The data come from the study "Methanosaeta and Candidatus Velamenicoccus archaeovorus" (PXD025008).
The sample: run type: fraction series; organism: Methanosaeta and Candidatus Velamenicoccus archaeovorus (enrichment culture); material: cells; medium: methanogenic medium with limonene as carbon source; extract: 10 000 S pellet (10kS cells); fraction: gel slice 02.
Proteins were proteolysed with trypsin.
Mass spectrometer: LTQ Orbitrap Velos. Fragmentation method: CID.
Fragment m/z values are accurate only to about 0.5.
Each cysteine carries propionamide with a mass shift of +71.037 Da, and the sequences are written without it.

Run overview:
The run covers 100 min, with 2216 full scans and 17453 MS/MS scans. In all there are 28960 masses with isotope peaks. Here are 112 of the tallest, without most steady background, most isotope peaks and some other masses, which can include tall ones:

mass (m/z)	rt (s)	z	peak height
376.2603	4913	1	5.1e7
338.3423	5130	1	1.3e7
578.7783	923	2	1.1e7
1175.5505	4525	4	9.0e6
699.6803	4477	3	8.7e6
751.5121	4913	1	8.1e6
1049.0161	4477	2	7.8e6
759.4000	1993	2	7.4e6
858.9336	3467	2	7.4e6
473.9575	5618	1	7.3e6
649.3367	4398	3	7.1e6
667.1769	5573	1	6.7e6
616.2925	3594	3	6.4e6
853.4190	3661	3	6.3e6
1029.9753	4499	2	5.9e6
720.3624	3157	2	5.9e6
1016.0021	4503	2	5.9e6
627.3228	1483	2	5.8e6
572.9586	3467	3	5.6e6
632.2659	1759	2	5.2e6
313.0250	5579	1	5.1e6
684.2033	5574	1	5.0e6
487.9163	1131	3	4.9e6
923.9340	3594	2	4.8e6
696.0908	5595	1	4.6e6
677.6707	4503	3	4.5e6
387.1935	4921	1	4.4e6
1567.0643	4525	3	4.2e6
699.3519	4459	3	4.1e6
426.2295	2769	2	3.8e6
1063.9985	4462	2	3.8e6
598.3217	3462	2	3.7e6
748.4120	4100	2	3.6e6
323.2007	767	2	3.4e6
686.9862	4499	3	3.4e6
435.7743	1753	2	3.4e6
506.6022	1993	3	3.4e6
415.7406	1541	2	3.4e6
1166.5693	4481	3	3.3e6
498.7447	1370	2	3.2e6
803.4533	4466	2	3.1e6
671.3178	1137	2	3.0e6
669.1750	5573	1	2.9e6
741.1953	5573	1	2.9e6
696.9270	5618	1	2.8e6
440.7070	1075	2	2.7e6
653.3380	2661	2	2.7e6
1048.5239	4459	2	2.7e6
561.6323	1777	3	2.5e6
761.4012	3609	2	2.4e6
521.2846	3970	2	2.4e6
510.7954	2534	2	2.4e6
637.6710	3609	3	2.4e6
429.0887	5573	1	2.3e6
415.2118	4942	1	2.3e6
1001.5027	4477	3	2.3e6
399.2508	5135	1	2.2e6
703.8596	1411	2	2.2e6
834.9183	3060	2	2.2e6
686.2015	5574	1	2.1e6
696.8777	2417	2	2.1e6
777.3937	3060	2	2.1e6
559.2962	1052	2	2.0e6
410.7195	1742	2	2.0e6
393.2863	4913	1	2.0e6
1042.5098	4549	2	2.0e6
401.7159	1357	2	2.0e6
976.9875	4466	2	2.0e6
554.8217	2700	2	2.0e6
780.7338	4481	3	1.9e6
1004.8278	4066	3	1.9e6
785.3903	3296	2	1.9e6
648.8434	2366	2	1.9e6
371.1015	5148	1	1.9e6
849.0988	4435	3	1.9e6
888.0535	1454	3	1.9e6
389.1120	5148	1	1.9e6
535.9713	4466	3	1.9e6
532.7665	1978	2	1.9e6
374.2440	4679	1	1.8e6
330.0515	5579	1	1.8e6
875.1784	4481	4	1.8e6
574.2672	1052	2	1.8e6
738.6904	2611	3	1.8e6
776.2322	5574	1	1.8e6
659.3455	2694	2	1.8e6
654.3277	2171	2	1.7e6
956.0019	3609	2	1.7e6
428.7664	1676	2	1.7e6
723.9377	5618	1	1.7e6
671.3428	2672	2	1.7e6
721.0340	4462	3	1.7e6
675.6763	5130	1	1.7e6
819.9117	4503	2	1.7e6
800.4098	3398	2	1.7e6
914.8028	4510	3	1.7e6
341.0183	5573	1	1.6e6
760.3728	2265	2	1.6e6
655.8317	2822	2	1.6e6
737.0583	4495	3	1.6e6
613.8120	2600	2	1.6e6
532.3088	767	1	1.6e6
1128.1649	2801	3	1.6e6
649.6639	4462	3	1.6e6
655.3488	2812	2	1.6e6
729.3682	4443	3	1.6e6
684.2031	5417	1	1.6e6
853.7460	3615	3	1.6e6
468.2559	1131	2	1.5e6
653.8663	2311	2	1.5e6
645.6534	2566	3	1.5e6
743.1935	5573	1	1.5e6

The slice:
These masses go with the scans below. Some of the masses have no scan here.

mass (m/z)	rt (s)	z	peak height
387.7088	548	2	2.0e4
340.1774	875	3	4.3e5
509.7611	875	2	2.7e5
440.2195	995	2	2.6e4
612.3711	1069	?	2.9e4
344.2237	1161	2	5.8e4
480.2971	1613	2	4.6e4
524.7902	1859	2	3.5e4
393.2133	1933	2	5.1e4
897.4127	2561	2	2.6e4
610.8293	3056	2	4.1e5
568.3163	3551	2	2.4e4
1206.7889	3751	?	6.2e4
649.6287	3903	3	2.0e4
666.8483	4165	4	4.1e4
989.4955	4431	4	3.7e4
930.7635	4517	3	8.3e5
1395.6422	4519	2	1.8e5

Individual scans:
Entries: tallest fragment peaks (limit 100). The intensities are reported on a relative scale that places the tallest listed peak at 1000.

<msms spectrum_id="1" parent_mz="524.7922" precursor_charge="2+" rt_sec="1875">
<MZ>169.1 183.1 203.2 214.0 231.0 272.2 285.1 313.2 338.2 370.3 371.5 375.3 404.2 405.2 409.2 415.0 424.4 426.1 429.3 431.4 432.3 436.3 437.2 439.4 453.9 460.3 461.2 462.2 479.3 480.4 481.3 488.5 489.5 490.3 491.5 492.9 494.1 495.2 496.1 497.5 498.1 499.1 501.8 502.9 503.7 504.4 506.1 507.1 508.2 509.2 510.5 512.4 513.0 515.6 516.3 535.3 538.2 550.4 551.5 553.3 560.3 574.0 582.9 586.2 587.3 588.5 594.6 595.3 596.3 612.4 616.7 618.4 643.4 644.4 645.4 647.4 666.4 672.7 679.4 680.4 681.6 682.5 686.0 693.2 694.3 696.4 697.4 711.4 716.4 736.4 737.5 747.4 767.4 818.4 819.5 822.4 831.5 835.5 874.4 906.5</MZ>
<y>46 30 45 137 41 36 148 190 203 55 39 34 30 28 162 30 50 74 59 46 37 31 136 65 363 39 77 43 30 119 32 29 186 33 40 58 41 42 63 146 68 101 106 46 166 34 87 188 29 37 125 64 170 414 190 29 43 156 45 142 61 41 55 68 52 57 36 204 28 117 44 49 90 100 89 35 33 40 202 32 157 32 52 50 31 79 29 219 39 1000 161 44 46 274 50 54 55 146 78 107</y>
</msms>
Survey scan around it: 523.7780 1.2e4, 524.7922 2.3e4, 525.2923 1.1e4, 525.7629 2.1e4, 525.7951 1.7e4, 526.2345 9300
Ion assignments: y(2) +YR (338.2); y(3) +V (437.2); y(4) +I (550.4); y(5) +E (679.4); y(6) +G (736.4); y(7) +V (835.5); y(8) +A (906.5); y(8)^2 (453.9); y(9)^2 +A (489.5); b(3) +AAA (214.0); b(4) +V (313.2); b(5) +G (370.3); b(6) +E (499.1); b(7) +I (612.4); b(8) +V (711.4); b(9) +Y (874.4); y(7)-NH3 (818.4); a(4) (285.1); p-H2O^2 (515.6); y(4) isotope (551.5); y(5) isotope (680.4); y(6) isotope (737.5); y(7)-NH3 isotope (819.5)
Likeliest peptide: AAAVGEIVYR 99%

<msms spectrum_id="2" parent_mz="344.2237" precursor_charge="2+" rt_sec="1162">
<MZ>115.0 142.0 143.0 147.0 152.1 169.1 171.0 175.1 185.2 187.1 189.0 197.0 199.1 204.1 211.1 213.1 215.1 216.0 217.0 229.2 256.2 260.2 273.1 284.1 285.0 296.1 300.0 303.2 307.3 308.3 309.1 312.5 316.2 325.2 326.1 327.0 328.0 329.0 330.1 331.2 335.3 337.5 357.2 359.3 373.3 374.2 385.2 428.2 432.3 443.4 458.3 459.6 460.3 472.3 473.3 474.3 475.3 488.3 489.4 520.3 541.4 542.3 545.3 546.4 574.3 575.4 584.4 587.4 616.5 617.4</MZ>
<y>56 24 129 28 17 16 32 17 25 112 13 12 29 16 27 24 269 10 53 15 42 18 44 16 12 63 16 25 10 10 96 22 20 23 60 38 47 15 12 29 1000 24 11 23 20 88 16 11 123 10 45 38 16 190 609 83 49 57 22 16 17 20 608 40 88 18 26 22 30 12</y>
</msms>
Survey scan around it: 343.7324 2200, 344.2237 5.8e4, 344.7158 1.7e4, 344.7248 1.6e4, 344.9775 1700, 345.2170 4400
Ion assignments: y(1) +K (147.0); y(3) +AL (331.2); y(4) +T (432.3); y(5) +L (545.3); y(6) +A (616.5); y(6)^2 (309.1); b(2) +AA (143.0); b(3) +L (256.2); a(2) (115.0); p-H2O^2 (335.3); y(5) isotope (546.4); y(6) isotope (617.4)
Likeliest peptide: AALTALK 95%

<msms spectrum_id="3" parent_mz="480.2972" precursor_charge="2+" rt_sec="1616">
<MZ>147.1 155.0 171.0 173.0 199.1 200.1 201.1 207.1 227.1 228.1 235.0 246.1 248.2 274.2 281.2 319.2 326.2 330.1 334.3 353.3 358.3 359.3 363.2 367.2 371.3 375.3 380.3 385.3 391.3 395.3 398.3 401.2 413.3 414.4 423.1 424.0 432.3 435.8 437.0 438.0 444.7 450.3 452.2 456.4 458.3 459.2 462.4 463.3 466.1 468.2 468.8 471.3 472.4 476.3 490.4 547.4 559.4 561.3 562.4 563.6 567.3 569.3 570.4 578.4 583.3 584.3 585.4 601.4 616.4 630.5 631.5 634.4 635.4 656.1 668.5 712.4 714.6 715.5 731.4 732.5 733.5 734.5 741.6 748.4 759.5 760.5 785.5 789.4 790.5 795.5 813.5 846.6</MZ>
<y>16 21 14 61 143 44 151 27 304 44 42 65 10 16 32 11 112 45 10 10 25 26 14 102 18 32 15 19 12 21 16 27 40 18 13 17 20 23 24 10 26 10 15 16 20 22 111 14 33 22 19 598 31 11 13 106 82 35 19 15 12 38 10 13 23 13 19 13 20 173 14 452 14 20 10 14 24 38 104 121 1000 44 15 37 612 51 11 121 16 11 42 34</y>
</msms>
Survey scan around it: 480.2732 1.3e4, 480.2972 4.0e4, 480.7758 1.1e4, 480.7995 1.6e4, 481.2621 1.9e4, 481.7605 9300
Ion assignments: y(3) +TVR (375.3); y(5) +AT (547.4); y(6) +S (634.4); y(7) +V (733.5); y(7)^2 (367.2); y(8) +L (846.6); b(2) +IL (227.1); b(3) +V (326.2); b(4) +S (413.3); y(4)-NH3 (459.2); y(6)-H2O (616.4); y(7)-H2O (715.5); b(4)-H2O (395.3); a(2) (199.1); p-H2O^2 (471.3); y(6) isotope (635.4); y(7) isotope (734.5)
Likeliest peptide: ILVSATTVR 99%

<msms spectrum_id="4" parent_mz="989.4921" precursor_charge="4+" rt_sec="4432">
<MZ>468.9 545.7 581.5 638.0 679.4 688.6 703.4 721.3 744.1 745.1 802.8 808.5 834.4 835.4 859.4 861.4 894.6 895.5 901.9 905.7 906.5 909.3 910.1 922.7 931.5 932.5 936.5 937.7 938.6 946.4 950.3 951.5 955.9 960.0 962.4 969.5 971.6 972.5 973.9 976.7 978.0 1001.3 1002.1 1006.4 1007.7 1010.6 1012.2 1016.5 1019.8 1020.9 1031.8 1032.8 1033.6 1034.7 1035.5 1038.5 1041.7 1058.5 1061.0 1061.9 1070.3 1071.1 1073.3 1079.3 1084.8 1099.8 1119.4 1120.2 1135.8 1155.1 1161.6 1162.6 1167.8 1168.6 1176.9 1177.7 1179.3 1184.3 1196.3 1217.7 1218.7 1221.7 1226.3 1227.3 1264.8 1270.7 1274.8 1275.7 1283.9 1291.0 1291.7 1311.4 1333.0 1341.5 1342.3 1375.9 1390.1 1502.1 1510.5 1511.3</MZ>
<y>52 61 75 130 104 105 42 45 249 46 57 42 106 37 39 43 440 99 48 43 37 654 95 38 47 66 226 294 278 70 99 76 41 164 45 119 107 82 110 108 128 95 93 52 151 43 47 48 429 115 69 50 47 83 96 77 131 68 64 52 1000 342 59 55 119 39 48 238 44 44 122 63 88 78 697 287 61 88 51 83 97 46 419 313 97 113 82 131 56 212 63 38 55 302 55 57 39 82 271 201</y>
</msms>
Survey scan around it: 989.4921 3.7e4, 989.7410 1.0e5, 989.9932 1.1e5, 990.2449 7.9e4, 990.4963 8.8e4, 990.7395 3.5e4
Ion assignments: y(8) (936.5); y(9) +A (1007.7); y(19)^2 (1019.8); y(20)^2 +T (1070.3); y(22)^2 +NV (1176.9); y(23)^2 +V (1226.3); y(24)^2 +E (1291.0); y(25)^2 +T (1341.5); b(7) (721.3); b(8) +I (834.4); b(12) (1161.6); b(13) +L (1274.8); b(14) +T (1375.9); b(18)^2 (909.3); b(19)^2 +T (960.0); b(21)^2 +YS (1084.8); b(30)^2 (1510.5); y(22)-H2O^2 (1167.8); b(7)-H2O (703.4); b(10)-NH3 (1016.5); y(25)^3 or y(17)^2 (894.6); b(8) isotope (835.4); b(12) isotope (1162.6)
Likeliest peptide: LGSFTSQIAQGALTEVNVTYSGDIAAHDTAPLTM(+15.99)ALM(+15.99)K 99%

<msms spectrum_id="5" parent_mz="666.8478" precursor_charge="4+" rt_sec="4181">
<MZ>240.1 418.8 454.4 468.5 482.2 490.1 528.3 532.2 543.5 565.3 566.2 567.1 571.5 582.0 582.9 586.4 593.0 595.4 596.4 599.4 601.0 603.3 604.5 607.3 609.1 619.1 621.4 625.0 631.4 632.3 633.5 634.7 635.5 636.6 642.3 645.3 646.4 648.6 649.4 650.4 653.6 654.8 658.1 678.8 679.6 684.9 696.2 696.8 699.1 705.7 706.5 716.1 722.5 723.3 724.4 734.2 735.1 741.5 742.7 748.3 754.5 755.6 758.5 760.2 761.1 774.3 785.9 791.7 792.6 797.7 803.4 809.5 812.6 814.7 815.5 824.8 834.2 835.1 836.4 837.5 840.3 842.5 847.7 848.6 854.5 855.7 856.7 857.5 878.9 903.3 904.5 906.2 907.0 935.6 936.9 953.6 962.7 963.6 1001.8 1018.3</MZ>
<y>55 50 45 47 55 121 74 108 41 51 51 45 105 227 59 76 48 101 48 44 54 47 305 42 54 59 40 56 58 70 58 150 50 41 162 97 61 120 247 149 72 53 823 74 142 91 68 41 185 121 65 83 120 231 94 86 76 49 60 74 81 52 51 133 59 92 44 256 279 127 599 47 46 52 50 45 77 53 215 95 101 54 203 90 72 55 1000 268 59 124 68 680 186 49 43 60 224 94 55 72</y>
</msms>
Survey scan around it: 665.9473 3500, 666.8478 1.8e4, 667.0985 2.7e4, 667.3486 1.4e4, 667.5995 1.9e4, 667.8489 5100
Ion assignments: y(4) (532.2); y(5) +L (645.3); y(6) +E (774.3); y(7) +E (903.3); y(11)^2 (699.1); y(12)^3 +A (490.1); y(14)^2 +ED (856.7); y(14)^3 (571.5); y(15)^2 +V (906.2); y(15)^3 (604.5); y(16)^2 +I (962.7); y(16)^3 (642.3); y(17)^3 +Q (684.9); y(18)^3 +L (722.5); y(19)^3 +L (760.2); y(20)^3 +E (803.4); b(6) (741.5); b(7) +I (854.5); b(8) +V (953.6); b(11)^2 +EDA (634.7); b(5)-H2O (595.4); b(6)-H2O (723.3); b(7)-H2O (836.4); b(6)-H2O isotope (724.4); y(7) isotope (904.5)
Likeliest peptide: EKELLQIVEDAHKIDEELQQEK 99%

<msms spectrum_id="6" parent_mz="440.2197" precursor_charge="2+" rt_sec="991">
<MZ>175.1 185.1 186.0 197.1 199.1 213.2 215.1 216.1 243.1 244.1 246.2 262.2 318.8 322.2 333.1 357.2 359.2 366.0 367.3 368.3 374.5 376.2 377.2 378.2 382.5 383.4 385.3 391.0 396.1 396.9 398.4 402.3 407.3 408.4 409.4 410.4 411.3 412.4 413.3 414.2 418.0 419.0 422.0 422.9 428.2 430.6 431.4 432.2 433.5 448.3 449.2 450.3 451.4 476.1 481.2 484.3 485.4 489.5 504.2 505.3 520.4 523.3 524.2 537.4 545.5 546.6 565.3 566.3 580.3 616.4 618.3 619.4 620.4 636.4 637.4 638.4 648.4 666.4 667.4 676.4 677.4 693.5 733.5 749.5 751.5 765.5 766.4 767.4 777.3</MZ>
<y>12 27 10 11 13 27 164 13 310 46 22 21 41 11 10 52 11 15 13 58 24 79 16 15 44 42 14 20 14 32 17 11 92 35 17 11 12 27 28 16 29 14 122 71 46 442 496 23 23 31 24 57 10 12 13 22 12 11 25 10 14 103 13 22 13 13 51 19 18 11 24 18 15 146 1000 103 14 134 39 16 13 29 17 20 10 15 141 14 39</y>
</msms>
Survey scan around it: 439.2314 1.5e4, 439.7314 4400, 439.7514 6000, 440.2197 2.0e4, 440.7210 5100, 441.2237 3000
Ion assignments: y(2) +SR (262.2); y(3) +N (376.2); y(4) +F (523.3); y(5) +N (637.4); y(6) +E (766.4); b(2) +IE (243.1); b(3) +N (357.2); b(5) +FN (618.3); a(2) (215.1); p-H2O^2 (431.4); y(3) isotope (377.2); y(4) isotope (524.2); y(5) isotope (638.4); y(6) isotope (767.4)
Likeliest peptide: IENFNSR 99%

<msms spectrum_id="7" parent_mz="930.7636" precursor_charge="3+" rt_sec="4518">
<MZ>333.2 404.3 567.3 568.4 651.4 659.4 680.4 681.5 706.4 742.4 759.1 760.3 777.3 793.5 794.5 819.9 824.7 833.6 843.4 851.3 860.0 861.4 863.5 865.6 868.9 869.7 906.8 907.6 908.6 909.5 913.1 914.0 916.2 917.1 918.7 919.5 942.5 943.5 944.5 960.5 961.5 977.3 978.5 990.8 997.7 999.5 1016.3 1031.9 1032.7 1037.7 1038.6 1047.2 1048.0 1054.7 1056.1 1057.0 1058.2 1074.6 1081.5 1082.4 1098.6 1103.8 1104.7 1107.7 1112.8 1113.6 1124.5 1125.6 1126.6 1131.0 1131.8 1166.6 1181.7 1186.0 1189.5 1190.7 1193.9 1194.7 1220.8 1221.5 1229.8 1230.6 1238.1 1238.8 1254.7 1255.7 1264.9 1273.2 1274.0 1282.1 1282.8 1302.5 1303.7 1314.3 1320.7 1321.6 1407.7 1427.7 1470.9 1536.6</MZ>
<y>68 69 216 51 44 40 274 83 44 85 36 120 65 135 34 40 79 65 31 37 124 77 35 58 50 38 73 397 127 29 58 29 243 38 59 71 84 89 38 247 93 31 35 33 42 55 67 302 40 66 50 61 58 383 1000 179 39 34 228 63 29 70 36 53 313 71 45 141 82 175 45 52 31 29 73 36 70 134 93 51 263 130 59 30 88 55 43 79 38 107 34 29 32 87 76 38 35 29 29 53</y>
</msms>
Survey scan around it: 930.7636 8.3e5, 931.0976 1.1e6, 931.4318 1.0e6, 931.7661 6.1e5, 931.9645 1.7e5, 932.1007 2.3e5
Ion assignments: y(3) +SVK (333.2); y(4) +A (404.3); y(5) +Y (567.3); y(6) +I (680.4); y(7) +I (793.5); y(8) +N (907.6); y(9) +F (1054.7); y(10) +A (1125.6); y(11) +E (1254.7); y(13) +SE (1470.9); y(16)^2 +NDM (916.2); y(21)^2 (1181.7); b(6) (659.4); b(7) +T (760.3); b(8) +T (861.4); b(9) +V (960.5); b(10) +N (1074.6); b(11) +D (1189.5); b(12) +M (1320.7); b(13) +S (1407.7); b(14) +E (1536.6); b(16)^2 +EA (868.9); b(19)^2 +FNI (1056.1); b(20)^2 +I (1112.8); b(22)^2 +YA (1229.8); b(23)^2 +S (1273.2); y(10)-H2O (1107.7); b(9)-NH3 (943.5); b(16)-H2O^2 (860.0); b(22)-H2O^2 (1220.8); b(17)^2 or b(9)-H2O (942.5); y(5) isotope (568.4); y(6) isotope (681.5); y(7) isotope (794.5); y(8) isotope (908.6); b(9)-NH3 isotope (944.5); b(9) isotope (961.5); y(10) isotope (1126.6); b(11) isotope (1190.7); y(11) isotope (1255.7); b(12) isotope (1321.6)
Likeliest peptide: VSNQDDTTVNDMSEEAFNIIYASVK 99%

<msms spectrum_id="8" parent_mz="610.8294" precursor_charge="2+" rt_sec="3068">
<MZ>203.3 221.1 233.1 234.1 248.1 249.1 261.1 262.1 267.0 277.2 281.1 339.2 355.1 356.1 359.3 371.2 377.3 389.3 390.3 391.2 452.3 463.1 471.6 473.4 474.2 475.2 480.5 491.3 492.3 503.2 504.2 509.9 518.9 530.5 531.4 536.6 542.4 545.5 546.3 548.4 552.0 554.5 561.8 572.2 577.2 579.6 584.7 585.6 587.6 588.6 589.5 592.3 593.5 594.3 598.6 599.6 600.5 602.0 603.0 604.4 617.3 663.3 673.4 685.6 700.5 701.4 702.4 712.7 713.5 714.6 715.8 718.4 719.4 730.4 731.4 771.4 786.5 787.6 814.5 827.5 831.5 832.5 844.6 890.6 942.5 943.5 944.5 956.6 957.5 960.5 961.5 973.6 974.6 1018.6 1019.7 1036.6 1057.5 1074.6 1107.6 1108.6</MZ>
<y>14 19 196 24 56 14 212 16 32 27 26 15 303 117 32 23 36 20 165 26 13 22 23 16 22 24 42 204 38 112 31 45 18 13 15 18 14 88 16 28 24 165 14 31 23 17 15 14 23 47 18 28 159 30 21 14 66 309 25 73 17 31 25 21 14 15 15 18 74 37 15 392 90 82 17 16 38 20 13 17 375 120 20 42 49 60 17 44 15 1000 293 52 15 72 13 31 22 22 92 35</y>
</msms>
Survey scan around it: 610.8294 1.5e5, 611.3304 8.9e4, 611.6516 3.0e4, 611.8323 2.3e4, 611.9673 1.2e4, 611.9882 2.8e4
Ion assignments: y(2) +TK (248.1); y(3) +E (377.3); y(4) +N (491.3); y(5) +L (604.4); y(6) +N (718.4); y(7) +L (831.5); y(8) +E (960.5); y(9) +F (1107.6); y(9)^2 (554.5); b(2) +IF (261.1); b(3) +E (390.3); b(4) +L (503.2); b(6) +NL (730.4); b(8) +NE (973.6); b(9) +T (1074.6); y(3)-H2O (359.3); y(4)-NH3 (474.2); y(8)-H2O (942.5); y(8)-NH3 (943.5); y(9)-H2O^2 (545.5); b(6)-NH3 (713.5); b(8)-NH3 (956.6); b(9)-NH3 (1057.5); a(2) (233.1); a(4) (475.2); p-H2O^2 (602.0); b(3) isotope (391.2); y(4) isotope (492.3); b(4) isotope (504.2); b(6)-NH3 isotope (714.6); y(6) isotope (719.4); b(6) isotope (731.4); y(7) isotope (832.5); y(8)-NH3 isotope (944.5); b(8)-NH3 isotope (957.5); y(8) isotope (961.5); b(8) isotope (974.6); y(9) isotope (1108.6)
Likeliest peptide: IFELNLNETK 99%

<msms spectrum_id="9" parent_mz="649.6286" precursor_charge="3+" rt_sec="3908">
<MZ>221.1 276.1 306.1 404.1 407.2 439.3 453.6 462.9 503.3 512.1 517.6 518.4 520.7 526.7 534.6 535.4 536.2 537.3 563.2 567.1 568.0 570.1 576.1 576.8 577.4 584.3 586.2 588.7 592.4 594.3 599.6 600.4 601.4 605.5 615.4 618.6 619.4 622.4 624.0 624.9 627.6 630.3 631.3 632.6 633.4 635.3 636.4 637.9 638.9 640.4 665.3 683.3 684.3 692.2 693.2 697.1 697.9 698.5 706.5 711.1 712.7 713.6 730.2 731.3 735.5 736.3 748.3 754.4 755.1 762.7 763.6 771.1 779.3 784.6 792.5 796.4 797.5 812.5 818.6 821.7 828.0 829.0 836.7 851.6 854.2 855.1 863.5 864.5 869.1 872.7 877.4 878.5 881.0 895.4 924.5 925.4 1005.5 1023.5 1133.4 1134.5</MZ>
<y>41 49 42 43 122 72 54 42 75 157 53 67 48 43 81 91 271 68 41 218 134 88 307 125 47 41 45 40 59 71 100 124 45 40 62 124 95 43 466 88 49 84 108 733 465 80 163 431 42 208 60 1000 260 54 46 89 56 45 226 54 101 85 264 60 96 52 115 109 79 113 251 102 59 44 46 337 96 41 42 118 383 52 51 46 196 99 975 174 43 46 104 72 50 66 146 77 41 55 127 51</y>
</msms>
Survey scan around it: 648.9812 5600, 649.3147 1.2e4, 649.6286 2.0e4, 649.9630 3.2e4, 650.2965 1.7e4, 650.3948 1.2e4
Ion assignments: y(2) +MR (306.1); y(3) +T (407.2); y(4) +E (536.2); y(5) +F (683.3); y(6) +L (796.4); y(7) +Q (924.5); y(7)^2 (462.9); y(9)^2 +FQ (600.4); b(5) (619.4); b(6) +E (748.3); b(7) +F (895.4); b(8) +Q (1023.5); b(8)^2 (512.1); b(9)^2 +Q (576.1); b(10)^2 +L (632.6); b(11)^2 +F (706.5); b(12)^2 +E (771.1); b(13)^2 +T (821.7); b(10)-H2O^2 (624.0); b(6)-H2O or y(11)^2 (730.2); y(4) isotope (537.3); y(5) isotope (684.3); y(6) isotope (797.5); y(7) isotope (925.4)
Likeliest peptide: ESDRMEFQQLFETMR 99%

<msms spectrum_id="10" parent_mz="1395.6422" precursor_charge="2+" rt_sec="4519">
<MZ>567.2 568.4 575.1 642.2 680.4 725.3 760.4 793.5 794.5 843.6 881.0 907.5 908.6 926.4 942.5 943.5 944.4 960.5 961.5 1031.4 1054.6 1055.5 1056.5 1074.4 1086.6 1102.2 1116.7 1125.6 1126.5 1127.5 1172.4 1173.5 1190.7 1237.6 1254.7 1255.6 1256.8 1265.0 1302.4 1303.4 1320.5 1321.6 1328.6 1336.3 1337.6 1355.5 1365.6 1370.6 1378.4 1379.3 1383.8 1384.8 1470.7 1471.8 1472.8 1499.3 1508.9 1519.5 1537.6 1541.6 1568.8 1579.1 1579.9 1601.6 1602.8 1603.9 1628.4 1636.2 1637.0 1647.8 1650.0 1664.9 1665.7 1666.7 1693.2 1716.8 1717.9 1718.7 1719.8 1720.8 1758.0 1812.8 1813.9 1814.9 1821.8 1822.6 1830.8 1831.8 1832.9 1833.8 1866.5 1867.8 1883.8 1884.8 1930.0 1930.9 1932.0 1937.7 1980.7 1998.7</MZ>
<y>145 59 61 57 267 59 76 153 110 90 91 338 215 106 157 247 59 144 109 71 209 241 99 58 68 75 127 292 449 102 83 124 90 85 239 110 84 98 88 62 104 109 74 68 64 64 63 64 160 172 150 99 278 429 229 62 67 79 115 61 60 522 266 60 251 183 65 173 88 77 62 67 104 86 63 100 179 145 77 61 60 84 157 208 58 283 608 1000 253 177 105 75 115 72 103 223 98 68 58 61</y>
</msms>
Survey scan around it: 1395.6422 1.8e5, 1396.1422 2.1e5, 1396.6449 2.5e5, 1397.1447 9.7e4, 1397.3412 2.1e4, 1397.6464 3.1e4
Same neutral mass as scan 7, in a different charge state and at about the same time. The peaks in common include scan 7's y(5), y(6), y(7), y(8), y(9), y(10), y(11) and y(13).
Ion assignments: y(5) (567.2); y(6) +I (680.4); y(7) +I (793.5); y(8) +N (907.5); y(9) +F (1054.6); y(10) +A (1125.6); y(11) +E (1254.7); y(12) +E (1383.8); y(13) +S (1470.7); y(15) +DM (1716.8); y(16) +N (1830.8); y(17) +V (1930.0); b(7) (760.4); b(9) +TV (960.5); b(10) +N (1074.4); b(12) +DM (1320.5); b(15) +SEE (1665.7); b(17) +AF (1883.8); y(16)-H2O (1812.8); b(6)-NH3 (642.2); b(9)-H2O (942.5); b(9)-NH3 (943.5); b(11)-NH3 (1172.4); b(14)-NH3 (1519.5); y(5) isotope (568.4); y(8) isotope (908.6); b(9)-NH3 isotope (944.4); b(9) isotope (961.5); y(11) isotope (1255.6); y(12) isotope (1384.8); b(15) isotope (1666.7); b(17) isotope (1884.8)
Likeliest peptide: VSNQDDTTVNDMSEEAFNIIYASVK 99%

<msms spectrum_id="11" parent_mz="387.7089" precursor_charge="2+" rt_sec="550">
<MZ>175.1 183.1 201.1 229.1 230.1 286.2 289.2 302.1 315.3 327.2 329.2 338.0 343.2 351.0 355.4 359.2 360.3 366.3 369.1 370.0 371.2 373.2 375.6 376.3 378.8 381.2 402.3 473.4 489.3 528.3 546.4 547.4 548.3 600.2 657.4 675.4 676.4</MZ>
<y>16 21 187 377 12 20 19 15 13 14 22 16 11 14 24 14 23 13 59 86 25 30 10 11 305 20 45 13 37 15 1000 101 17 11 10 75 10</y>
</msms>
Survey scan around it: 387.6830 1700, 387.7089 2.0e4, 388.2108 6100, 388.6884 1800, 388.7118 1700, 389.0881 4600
Ion assignments: y(3) +INR (402.3); y(4) +S (489.3); y(5) +G (546.4); y(6) +E (675.4); b(2) +VE (229.1); b(3) +G (286.2); b(4) +S (373.2); y(6)-H2O^2 (329.2); a(2) (201.1); p-H2O^2 (378.8); y(5) isotope (547.4); y(6) isotope (676.4)
Likeliest peptide: VEGSINR 98%

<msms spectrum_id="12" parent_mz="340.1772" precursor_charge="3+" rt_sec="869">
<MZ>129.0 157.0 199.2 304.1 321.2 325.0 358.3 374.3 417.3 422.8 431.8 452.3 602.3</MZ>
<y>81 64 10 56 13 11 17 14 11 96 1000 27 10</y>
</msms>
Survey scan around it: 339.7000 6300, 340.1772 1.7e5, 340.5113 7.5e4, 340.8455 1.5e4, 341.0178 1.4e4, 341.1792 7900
Ion assignments: y(2) +ER (304.1); y(7)^2 (431.8); b(6) (602.3); a(2) (129.0); b(8)^2 or y(7)-H2O^2 (422.8)
Likeliest peptide: GVDKDSLER 99%

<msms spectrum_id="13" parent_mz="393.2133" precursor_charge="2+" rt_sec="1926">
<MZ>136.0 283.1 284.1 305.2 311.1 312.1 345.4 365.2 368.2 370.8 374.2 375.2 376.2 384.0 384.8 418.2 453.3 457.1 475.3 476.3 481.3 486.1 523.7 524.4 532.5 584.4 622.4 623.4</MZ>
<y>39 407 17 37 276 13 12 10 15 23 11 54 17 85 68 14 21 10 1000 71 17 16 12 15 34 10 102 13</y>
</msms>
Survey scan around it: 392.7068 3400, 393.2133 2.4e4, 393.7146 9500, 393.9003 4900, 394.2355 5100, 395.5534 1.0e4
Ion assignments: y(3) +ASK (305.2); y(5) +GI (475.3); y(6) +F (622.4); b(2) +YF (311.1); b(4) +GI (481.3); a(2) (283.1); a(4) (453.3); p-H2O^2 (384.0); y(5) isotope (476.3); y(6) isotope (623.4)
Likeliest peptide: YFGIASK 99%

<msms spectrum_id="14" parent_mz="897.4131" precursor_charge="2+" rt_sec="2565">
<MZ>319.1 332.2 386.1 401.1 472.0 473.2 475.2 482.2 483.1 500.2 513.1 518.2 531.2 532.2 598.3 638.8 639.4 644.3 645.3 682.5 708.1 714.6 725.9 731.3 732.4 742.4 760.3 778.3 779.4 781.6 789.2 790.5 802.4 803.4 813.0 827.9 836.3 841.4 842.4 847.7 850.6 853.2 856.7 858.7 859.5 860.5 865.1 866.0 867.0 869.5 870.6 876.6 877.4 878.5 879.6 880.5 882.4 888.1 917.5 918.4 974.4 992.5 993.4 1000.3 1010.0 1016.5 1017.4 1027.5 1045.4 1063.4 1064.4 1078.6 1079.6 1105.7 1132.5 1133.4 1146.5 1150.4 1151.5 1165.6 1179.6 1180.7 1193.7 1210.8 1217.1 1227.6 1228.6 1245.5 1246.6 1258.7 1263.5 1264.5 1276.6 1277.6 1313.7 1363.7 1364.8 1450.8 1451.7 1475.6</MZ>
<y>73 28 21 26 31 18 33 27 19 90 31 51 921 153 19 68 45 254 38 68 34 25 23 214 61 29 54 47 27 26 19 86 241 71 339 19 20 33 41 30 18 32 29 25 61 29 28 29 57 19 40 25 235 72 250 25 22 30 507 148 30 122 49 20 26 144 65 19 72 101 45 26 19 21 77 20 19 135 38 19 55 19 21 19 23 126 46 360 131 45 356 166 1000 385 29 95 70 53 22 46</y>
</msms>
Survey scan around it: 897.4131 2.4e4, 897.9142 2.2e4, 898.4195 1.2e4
Ion assignments: y(3) +GSR (319.1); y(5) +PD (531.2); y(6) +L (644.3); y(7) +S (731.3); y(8) +A (802.4); y(9) +D (917.5); y(10) +V (1016.5); y(11) +Y (1179.6); y(12) +P (1276.6); y(12)^2 (638.8); y(13) +S (1363.7); y(14) +S (1450.8); y(14)^2 (725.9); y(15)^2 +E (790.5); b(5) (518.2); b(7) +PY (778.3); b(8) +V (877.4); b(9) +D (992.5); b(10) +A (1063.4); b(11) +S (1150.4); b(12) +L (1263.5); b(14) +PD (1475.6); b(5)-H2O (500.2); b(7)-H2O (760.3); b(9)-H2O (974.4); b(10)-H2O (1045.4); b(11)-H2O (1132.5); b(12)-H2O (1245.5); y(5) isotope (532.2); y(6) isotope (645.3); y(7) isotope (732.4); b(7) isotope (779.4); y(8) isotope (803.4); b(8) isotope (878.5); y(9) isotope (918.4); b(9) isotope (993.4); y(10) isotope (1017.4); b(10) isotope (1064.4); b(11)-H2O isotope (1133.4); b(11) isotope (1151.5); y(11) isotope (1180.7); b(12)-H2O isotope (1246.6); b(12) isotope (1264.5); y(12) isotope (1277.6); y(13) isotope (1364.8); y(14) isotope (1451.7)
Likeliest peptide: VDESSPYVDASLPDGSR 99%

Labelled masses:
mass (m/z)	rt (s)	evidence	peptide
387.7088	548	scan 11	VEGSINR
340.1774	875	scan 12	GVDKDSLER
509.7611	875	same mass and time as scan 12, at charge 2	GVDKDSLER
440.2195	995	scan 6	IENFNSR
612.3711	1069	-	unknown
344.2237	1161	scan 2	AALTALK
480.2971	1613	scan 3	ILVSATTVR
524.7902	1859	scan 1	AAAVGEIVYR
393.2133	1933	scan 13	YFGIASK
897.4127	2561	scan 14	VDESSPYVDASLPDGSR
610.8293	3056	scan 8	IFELNLNETK
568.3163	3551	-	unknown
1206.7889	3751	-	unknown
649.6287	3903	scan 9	ESDRMEFQQLFETMR
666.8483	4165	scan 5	EKELLQIVEDAHKIDEELQQEK
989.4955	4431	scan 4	LGSFTSQIAQGALTEVNVTYSGDIAAHDTAPLTM(+15.99)ALM(+15.99)K
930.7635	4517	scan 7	VSNQDDTTVNDMSEEAFNIIYASVK
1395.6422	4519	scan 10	VSNQDDTTVNDMSEEAFNIIYASVK